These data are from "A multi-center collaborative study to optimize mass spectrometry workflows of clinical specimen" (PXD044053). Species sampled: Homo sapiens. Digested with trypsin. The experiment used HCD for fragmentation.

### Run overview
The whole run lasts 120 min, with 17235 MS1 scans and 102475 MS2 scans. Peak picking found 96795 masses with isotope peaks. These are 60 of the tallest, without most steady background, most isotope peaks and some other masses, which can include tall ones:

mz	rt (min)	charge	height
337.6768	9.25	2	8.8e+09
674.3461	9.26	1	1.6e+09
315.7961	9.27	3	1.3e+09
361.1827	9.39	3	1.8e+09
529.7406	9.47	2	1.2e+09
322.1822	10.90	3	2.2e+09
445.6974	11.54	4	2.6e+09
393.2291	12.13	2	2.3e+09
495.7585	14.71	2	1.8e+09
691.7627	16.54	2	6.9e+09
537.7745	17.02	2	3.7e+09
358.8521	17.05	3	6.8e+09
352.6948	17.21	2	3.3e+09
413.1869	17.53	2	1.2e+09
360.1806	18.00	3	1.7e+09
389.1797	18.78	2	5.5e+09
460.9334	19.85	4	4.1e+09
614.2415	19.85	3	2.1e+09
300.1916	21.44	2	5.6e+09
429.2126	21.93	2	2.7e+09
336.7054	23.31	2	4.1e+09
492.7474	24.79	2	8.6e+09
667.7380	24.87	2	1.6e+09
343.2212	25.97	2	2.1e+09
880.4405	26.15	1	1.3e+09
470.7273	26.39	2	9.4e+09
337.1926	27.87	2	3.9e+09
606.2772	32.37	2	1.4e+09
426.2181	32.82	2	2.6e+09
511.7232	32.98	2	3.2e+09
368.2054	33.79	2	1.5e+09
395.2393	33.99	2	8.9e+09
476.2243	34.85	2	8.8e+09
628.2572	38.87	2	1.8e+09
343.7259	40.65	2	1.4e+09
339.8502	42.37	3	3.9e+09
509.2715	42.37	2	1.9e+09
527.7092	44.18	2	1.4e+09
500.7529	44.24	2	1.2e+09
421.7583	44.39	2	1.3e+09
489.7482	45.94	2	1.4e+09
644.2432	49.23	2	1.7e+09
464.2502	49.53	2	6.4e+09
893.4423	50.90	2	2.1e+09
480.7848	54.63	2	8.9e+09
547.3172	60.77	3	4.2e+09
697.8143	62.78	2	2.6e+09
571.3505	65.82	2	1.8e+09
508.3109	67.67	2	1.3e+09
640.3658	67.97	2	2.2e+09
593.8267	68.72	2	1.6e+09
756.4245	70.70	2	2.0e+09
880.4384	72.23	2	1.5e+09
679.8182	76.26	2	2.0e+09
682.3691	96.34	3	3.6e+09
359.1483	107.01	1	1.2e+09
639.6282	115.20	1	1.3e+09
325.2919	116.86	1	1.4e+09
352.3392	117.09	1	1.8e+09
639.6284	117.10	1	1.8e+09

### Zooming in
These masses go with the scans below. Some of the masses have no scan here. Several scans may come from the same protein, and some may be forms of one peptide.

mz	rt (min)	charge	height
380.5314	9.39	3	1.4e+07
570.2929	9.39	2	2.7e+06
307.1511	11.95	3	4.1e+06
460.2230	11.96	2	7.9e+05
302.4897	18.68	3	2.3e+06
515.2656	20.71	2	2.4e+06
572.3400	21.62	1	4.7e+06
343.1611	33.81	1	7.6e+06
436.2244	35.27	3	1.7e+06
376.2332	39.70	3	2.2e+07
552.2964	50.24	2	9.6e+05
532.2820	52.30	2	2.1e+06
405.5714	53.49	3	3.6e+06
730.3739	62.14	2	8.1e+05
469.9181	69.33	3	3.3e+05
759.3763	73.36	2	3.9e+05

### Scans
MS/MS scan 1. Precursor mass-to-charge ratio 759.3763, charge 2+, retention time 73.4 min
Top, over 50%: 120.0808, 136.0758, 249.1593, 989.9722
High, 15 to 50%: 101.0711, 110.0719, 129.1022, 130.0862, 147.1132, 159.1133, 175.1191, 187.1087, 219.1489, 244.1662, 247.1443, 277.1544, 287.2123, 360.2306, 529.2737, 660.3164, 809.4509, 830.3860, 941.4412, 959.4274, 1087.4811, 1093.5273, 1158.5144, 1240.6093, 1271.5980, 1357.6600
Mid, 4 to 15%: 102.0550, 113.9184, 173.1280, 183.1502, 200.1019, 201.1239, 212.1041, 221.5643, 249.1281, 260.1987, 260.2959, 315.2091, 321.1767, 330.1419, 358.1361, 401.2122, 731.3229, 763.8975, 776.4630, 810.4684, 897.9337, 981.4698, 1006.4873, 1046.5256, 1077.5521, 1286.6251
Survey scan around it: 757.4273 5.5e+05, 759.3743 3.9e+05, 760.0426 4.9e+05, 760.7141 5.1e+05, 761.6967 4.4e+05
Marked peaks:
- 175.1191: y1
- 401.2122: y3
- 529.2737: y4
- 830.3860: y6
- 959.4274: y7
- 1087.4811: y8
- 1158.5144: y9
- 1271.5980: y10
- 247.1443: b2
- 360.2306: b3
- 219.1489: a2
- 101.0711: imm(Q)
- 102.0550: imm(E)
- 120.0808: imm(F)
Potential peptides:
1. FVLAQEWDQPER, 0.99

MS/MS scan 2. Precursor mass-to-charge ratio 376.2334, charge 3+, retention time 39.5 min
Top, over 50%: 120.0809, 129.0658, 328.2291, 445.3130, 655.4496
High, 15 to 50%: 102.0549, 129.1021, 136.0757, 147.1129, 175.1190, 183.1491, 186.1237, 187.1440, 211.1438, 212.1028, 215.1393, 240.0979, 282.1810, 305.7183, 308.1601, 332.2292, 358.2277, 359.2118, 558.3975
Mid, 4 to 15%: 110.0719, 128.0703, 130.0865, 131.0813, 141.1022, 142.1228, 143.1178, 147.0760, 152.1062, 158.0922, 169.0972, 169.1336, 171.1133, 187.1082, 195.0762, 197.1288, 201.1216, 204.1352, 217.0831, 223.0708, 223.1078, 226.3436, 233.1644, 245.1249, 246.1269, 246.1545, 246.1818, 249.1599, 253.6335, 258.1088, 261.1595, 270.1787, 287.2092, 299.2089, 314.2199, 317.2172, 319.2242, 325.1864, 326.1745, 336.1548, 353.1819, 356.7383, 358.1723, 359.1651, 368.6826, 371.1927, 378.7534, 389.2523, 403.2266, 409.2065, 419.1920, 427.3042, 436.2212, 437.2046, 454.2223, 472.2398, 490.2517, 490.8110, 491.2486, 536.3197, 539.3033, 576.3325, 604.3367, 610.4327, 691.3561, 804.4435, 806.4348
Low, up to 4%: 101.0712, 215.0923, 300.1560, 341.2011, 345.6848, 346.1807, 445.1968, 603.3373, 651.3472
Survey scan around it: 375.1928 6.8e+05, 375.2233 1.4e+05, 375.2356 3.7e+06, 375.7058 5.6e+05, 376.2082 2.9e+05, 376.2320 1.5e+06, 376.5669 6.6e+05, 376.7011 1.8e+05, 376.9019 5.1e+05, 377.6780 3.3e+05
Marked peaks:
- 147.1129: y1
- 332.2292: y2
- 445.3130: y3
- 558.3975: y4
- 655.4496: y5
- 328.2291: y5 2+
- 378.7534: y6 2+
- 258.1088: b2
- 371.1927: b3
- 472.2398: b4
- 129.1021: y1-H2O
- 130.0865: y1-NH3
- 314.2199: y2-H2O
- 427.3042: y3-H2O
- 490.8110: y8-NH3 2+
- 240.0979: b2-H2O
- 353.1819: b3-H2O
- 102.0549: a1
- 101.0712: imm(Q)
Potential peptides:
1. EQLTPLIK(+57.02)K, 0.70
2. other, 0.30

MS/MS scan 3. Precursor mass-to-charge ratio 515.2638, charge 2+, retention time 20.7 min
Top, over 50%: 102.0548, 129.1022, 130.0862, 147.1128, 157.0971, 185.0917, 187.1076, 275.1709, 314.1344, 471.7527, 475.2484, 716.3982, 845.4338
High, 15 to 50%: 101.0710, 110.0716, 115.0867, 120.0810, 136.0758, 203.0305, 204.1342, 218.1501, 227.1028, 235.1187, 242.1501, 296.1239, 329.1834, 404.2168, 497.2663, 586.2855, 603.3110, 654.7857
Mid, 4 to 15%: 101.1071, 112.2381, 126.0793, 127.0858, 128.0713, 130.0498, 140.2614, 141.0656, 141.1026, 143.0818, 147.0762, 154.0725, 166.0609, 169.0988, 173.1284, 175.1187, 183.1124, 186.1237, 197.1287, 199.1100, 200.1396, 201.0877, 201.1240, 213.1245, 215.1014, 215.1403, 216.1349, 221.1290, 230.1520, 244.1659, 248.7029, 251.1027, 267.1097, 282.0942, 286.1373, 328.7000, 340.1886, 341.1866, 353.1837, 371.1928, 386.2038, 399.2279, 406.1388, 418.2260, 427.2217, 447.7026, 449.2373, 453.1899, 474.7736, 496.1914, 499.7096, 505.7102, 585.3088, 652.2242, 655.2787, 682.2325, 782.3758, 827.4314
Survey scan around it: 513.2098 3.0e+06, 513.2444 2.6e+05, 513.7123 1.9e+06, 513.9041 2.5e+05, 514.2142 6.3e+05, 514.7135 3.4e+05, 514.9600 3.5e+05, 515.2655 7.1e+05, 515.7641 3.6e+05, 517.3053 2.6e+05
Marked peaks:
- 147.1128: y1
- 218.1501: y2
- 404.2168: y3
- 475.2484: y4
- 603.3110: y5
- 716.3982: y6
- 845.4338: y7
- 471.7527: y8 2+
- 185.0917: b2
- 314.1344: b3
- 427.2217: b4
- 129.1022: y1-H2O
- 130.0862: y1-NH3
- 200.1396: y2-H2O
- 201.1240: y2-NH3
- 386.2038: y3-H2O
- 585.3088: y5-H2O
- 586.2855: y5-NH3
- 827.4314: y7-H2O
- 296.1239: b3-H2O
- 157.0971: a2
- 286.1373: a3
- 199.1100: PE-CO internal
- 227.1028: PE internal
- 242.1501: LQ internal
- 340.1886: PEL internal
- 353.1837: ELQ-H2O internal
- 371.1928: ELQ internal
- 101.0710: imm(Q)
- 101.1071: imm(K)
- 102.0548: imm(E)
Potential peptides:
1. SPELQAE(+57.02)AK, 0.70
2. other, 0.30

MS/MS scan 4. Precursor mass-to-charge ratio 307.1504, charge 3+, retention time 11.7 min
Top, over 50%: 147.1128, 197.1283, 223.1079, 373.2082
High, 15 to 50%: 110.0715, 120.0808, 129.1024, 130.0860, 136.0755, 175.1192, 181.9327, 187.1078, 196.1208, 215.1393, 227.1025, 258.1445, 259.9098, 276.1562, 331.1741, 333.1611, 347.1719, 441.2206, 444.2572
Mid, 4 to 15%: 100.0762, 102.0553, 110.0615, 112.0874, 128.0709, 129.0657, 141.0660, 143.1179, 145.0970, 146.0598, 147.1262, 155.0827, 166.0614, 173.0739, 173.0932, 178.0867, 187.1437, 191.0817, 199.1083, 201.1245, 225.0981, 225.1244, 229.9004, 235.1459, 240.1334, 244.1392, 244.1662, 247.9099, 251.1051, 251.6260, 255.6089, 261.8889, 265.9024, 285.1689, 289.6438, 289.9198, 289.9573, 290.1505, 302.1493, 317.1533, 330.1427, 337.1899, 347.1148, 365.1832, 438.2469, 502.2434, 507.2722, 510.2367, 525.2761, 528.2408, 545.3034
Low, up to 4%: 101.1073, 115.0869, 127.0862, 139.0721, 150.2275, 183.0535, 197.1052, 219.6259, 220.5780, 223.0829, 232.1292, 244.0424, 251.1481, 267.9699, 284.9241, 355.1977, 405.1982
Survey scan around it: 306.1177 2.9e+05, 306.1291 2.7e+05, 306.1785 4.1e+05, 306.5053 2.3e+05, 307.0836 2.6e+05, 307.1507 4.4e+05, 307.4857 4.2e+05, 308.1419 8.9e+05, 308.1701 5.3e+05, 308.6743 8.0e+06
Marked peaks:
- 147.1128: y1
- 244.1662: y2
- 373.2082: y3
- 187.1078: y3 2+
- 251.6260: y4 2+
- 129.1024: y1-H2O
- 130.0860: y1-NH3
- 355.1977: y3-H2O
- 101.1073: imm(K)
- 102.0553: imm(E)
Potential peptides:
1. QC(+57.02)KEEPK with an M+1 precursor, 0.85
2. other, 0.15

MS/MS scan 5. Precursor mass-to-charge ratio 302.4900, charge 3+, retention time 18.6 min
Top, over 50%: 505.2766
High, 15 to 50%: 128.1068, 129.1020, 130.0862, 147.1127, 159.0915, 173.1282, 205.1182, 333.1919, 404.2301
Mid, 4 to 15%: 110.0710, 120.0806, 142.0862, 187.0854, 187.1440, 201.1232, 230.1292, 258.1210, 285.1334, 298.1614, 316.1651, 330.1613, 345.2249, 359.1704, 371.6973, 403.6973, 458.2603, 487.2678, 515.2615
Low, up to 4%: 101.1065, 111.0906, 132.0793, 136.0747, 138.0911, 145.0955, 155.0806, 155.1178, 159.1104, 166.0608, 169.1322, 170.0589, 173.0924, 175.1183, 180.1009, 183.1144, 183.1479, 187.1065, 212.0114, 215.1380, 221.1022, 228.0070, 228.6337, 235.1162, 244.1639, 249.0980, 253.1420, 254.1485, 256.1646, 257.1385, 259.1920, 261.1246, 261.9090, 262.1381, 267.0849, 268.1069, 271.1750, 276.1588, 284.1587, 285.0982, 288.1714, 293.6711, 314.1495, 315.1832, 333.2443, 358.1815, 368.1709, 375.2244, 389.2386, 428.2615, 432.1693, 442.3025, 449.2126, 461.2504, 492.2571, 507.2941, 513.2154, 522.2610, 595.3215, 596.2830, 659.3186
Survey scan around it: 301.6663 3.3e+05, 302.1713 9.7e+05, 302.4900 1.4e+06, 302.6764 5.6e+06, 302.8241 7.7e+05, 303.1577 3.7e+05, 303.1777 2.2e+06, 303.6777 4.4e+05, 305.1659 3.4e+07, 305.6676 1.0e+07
Marked peaks:
- 147.1127: y1
- 262.1381: y2
- 375.2244: y3
- 522.2610: y4
- 659.3186: y5
- 330.1613: y5 2+
- 403.6973: y6 2+
- 129.1020: y1-H2O
- 130.0862: y1-NH3
- 458.2603: y4-CH4SO
- 595.3215: y5-CH4SO
- 298.1614: y5-CH4SO 2+
- 371.6973: y6-CH4SO 2+
- 101.1065: imm(K)
- 110.0710: imm(H)
- 120.0806: imm(F)
Potential peptides:
1. VFHM(+15.99)LDK, 0.99

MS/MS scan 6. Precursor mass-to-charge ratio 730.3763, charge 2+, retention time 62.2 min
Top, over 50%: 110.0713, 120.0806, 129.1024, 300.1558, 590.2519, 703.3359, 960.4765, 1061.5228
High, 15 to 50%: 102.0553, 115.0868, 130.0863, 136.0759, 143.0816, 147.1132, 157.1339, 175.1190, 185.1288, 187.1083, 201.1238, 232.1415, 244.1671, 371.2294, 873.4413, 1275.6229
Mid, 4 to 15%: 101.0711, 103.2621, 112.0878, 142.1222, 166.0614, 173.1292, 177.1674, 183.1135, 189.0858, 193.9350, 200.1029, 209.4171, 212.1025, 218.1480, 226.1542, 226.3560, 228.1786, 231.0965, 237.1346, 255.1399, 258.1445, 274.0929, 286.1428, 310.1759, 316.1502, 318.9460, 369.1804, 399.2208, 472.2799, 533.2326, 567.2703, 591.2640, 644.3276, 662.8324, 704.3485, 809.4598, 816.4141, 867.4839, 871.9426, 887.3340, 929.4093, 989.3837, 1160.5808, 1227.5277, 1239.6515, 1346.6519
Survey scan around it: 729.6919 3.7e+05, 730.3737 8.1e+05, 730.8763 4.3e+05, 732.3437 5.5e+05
Marked peaks:
- 175.1190: y1
- 232.1415: y2
- 533.2326: y5
- 590.2519: y6
- 703.3359: y7
- 816.4141: y8
- 873.4413: y9
- 960.4765: y10
- 1061.5228: y11
- 1160.5808: y12
- 1275.6229: y13
- 1346.6519: y14
- 185.1288: b2
- 300.1558: b3
- 399.2208: b4
- 644.3276: b7
- 157.1339: a2
- 371.2294: a4
- 173.1292: VT-CO internal
- 183.1135: VT-H2O internal
- 189.0858: TS internal
- 201.1238: VT internal
- 258.1445: SGL internal
- 316.1502: DVT internal
- 102.0553: imm(E)
- 112.0878: imm(R-NH3)
Potential peptides:
1. IADVTSGLIGGEDGR, 0.99

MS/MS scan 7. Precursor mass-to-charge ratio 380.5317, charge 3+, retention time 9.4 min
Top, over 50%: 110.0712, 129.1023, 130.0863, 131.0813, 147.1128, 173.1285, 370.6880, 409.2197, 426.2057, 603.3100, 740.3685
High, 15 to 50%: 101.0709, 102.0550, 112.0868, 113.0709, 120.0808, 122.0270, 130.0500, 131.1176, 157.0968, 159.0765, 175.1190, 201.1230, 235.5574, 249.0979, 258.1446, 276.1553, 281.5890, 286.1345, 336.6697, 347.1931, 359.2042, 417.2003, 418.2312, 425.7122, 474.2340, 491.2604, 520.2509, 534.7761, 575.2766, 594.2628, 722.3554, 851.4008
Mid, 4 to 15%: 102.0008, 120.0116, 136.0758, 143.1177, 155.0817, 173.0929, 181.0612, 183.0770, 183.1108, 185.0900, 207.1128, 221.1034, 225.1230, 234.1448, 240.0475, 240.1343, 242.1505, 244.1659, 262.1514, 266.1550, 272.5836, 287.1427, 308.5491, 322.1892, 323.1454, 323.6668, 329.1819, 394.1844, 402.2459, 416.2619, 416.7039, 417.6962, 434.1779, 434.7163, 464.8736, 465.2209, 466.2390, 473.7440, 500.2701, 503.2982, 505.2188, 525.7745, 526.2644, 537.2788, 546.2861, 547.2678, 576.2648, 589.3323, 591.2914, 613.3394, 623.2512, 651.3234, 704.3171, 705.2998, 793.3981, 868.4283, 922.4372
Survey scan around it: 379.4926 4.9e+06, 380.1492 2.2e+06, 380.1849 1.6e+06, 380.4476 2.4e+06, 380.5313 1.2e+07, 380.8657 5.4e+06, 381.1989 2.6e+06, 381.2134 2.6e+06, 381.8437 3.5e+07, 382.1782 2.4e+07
Marked peaks:
- 147.1128: y1
- 276.1553: y2
- 347.1931: y3
- 418.2312: y4
- 546.2861: y5
- 603.3100: y6
- 740.3685: y7
- 370.6880: y7 2+
- 868.4283: y8
- 434.7163: y8 2+
- 491.2604: y9 2+
- 534.7761: y10 2+
- 159.0765: b2
- 537.2788: b5
- 722.3554: b7
- 793.3981: b8
- 129.1023: y1-H2O
- 130.0863: y1-NH3
- 258.1446: y2-H2O
- 329.1819: y3-H2O
- 851.4008: y8-NH3
- 425.7122: y8-H2O 2+
- 426.2057: y8-NH3 2+
- 525.7745: y10-H2O 2+
- 526.2644: y10-NH3 2+
- 520.2509: b5-NH3
- 131.0813: a2
- 244.1659: a3
- 173.1285: SL-CO internal
- 183.1108: SL-H2O internal
- 201.1230: SL internal
- 242.1505: LQ internal
- 323.1454: QHG internal
- 394.1844: HGQA internal
- 466.2390: SLQH internal
- 101.0709: imm(Q)
- 102.0550: imm(E)
- 110.0712: imm(H)
Potential peptides:
1. ASLQHGQAAEK, 0.99

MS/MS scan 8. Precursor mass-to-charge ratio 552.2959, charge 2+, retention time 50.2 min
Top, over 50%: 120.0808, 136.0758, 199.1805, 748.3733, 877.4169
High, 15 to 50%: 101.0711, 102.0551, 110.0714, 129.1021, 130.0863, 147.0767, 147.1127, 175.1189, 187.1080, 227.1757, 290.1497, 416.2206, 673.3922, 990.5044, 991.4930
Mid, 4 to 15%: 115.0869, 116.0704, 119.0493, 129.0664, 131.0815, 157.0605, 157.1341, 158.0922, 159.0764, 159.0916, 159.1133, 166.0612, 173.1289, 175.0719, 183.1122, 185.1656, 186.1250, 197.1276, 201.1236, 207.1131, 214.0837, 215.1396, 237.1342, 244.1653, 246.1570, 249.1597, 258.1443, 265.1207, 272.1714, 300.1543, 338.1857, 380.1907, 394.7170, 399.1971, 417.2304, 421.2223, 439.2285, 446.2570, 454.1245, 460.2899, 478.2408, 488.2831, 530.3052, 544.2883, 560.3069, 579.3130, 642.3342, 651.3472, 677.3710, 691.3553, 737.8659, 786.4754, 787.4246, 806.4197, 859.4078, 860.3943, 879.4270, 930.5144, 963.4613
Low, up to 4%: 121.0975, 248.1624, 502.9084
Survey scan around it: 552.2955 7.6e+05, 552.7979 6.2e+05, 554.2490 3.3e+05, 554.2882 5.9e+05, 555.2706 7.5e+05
Marked peaks:
- 175.1189: y1
- 416.2206: y4
- 544.2883: y5
- 691.3553: y6
- 748.3733: y7
- 877.4169: y8
- 990.5044: y9
- 227.1757: b2
- 560.3069: b5
- 158.0922: y1-NH3
- 399.1971: y4-NH3
- 859.4078: y8-H2O
- 860.3943: y8-NH3
- 199.1805: a2
- 300.1543: LEG internal
- 101.0711: imm(Q)
- 102.0551: imm(E)
- 120.0808: imm(F)
Potential peptides:
1. ILEGFQPSGR, 0.99

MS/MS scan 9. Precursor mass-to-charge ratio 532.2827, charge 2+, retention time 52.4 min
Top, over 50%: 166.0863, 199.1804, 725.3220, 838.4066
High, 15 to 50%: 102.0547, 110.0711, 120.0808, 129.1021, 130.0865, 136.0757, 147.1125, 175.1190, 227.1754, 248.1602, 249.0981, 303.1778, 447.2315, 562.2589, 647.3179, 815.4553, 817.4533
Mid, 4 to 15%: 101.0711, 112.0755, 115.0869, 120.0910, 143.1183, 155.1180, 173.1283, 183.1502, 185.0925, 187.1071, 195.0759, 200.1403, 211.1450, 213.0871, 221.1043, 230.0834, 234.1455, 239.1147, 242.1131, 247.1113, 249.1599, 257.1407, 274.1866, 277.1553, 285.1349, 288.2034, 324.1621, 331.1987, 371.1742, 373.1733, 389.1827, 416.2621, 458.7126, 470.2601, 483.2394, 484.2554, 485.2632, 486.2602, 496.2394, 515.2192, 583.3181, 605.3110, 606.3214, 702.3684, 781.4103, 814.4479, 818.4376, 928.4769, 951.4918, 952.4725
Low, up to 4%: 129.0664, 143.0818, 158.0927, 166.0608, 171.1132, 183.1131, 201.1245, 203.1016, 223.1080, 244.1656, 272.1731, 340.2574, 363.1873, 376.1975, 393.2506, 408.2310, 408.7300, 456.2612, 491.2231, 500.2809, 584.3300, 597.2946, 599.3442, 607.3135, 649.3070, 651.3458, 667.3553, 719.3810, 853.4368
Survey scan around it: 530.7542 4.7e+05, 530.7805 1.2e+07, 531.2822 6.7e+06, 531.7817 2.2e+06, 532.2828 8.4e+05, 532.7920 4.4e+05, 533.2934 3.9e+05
Marked peaks: no assignments
Potential peptides: unassigned

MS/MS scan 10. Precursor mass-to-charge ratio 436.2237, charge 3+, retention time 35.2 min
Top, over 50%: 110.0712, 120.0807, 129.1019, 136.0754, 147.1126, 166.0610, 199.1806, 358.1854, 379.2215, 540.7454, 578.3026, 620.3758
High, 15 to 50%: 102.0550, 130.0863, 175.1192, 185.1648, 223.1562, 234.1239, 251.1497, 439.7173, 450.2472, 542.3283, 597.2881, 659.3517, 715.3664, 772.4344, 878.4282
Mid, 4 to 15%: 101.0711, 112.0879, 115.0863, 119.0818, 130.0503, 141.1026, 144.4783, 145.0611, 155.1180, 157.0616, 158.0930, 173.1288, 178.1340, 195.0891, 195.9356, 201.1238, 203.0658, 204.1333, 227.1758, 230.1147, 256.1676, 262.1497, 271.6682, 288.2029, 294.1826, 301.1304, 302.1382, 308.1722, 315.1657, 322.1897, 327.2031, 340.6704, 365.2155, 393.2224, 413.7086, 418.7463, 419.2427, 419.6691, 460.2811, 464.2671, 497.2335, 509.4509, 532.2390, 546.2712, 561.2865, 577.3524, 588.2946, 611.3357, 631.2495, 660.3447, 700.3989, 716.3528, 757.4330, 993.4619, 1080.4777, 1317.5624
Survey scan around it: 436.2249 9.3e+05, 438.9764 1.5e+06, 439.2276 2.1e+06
Marked peaks:
- 175.1192: y1
- 322.1897: y2
- 450.2472: y3
- 578.3026: y4
- 715.3664: y5
- 358.1854: y5 2+
- 878.4282: y6
- 439.7173: y6 2+
- 993.4619: y7
- 497.2335: y7 2+
- 1080.4777: y8
- 540.7454: y8 2+
- 597.2881: y9 2+
- 227.1758: b2
- 158.0930: y1-NH3
- 561.2865: y4-NH3
- 532.2390: y8-NH3 2+
- 199.1806: a2
- 173.1288: IS-CO internal
- 201.1238: IS internal
- 203.0658: SD internal
- 301.1304: YH internal
- 101.0711: imm(Q)
- 110.0712: imm(H)
- 112.0879: imm(R-NH3)
- 120.0807: imm(F)
- 136.0754: imm(Y)
Potential peptides:
1. IISDYHQQFR, 0.99

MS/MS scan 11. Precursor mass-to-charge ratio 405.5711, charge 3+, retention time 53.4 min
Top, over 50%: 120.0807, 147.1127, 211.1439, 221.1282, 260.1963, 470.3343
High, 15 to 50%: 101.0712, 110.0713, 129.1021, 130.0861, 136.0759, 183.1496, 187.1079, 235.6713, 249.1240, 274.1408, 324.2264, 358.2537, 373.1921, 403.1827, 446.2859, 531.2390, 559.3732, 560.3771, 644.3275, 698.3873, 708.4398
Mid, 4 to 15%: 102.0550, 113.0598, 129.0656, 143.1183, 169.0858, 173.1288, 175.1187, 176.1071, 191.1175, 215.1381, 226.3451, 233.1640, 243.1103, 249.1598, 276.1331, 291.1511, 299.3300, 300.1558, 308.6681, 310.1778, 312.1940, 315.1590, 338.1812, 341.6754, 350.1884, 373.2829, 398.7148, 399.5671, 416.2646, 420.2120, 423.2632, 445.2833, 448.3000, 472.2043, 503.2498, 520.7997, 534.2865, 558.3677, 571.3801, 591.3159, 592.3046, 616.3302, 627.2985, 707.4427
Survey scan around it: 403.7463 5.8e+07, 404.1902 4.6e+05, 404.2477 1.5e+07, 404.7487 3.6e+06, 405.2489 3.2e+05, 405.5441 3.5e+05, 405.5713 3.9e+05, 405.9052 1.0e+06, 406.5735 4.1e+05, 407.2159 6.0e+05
Marked peaks:
- 147.1127: y1
- 260.1963: y2
- 373.2829: y3
- 470.3343: y4
- 235.6713: y4 2+
- 571.3801: y5
- 274.1408: b2
- 403.1827: b3
- 531.2390: b4
- 644.3275: b5
- 373.1921: b6 2+
- 129.1021: y1-H2O
- 130.0861: y1-NH3
- 627.2985: b5-NH3
- 503.2498: a4
- 616.3302: a5
- 399.5671: parent-H2O 3+
- 312.1940: LTP internal
- 324.2264: PLI internal
- 101.0712: imm(Q)
- 102.0550: imm(E)
Potential peptides:
1. SK(+58.01)EQLTPLIK, 0.75
2. other, 0.25

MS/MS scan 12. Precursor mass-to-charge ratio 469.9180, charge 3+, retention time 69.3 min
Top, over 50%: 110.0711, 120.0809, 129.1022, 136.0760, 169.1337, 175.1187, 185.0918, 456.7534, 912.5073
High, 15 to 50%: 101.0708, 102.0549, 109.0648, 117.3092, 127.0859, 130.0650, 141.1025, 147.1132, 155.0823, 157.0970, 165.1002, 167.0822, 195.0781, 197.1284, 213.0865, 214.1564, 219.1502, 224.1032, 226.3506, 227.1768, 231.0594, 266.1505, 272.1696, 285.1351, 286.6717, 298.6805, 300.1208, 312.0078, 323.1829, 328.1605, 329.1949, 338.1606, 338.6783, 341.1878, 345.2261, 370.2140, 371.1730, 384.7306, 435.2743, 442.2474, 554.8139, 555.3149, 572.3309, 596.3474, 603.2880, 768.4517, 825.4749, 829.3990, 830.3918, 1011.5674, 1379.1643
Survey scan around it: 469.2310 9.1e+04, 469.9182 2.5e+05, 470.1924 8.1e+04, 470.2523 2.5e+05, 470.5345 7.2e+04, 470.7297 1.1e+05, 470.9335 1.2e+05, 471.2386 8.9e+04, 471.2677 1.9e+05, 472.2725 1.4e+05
Marked peaks:
- 175.1187: y1
- 435.2743: y3
- 572.3309: y4
- 286.6717: y4 2+
- 768.4517: y6
- 384.7306: y6 2+
- 825.4749: y7
- 912.5073: y8
- 456.7534: y8 2+
- 1011.5674: y9
- 554.8139: y10 2+
- 370.2140: y10 3+
- 213.0865: b2
- 300.1208: b3
- 195.0781: b2-H2O
- 185.0918: a2
- 110.0711: imm(H)
- 120.0809: imm(F)
Potential peptides:
1. DPSPVSGPVHLFR, 0.99

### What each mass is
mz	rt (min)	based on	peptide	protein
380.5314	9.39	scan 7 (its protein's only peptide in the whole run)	ASLQHGQAAEK	GASK1B (rests on one peptide)
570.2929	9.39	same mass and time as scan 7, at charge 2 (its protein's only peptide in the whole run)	ASLQHGQAAEK	GASK1B (rests on one peptide)
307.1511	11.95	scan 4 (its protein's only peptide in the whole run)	QC(+57.02)KEEPK with an M+1 precursor	SYMPK (rests on one peptide)
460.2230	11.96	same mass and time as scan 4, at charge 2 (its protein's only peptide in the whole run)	QC(+57.02)KEEPK with an M+1 precursor	SYMPK (rests on one peptide)
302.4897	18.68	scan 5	VFHM(+15.99)LDK	PVALB
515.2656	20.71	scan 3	SPELQAE(+57.02)AK (uncertain)	APOA2, if the peptide is right
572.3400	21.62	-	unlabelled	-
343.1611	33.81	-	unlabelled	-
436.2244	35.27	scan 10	IISDYHQQFR	APOB
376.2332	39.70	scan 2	EQLTPLIK(+57.02)K (uncertain)	APOA2, if the peptide is right
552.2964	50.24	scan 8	ILEGFQPSGR	GPLD1
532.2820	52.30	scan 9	unlabelled	-
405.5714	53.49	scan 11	SK(+58.01)EQLTPLIK (uncertain)	APOA2, if the peptide is right
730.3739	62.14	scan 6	IADVTSGLIGGEDGR	GPLD1
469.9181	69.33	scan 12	DPSPVSGPVHLFR	GNPTG
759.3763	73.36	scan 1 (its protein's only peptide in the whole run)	FVLAQEWDQPER	DGCR2 (rests on one peptide)

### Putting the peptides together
- Scans 6 and 8: 2 peptides of Phosphatidylinositol-glycan-specific phospholipase D (GPLD1, P80108). These scans cover residues 440-449 and 743-757 of its 840 residues.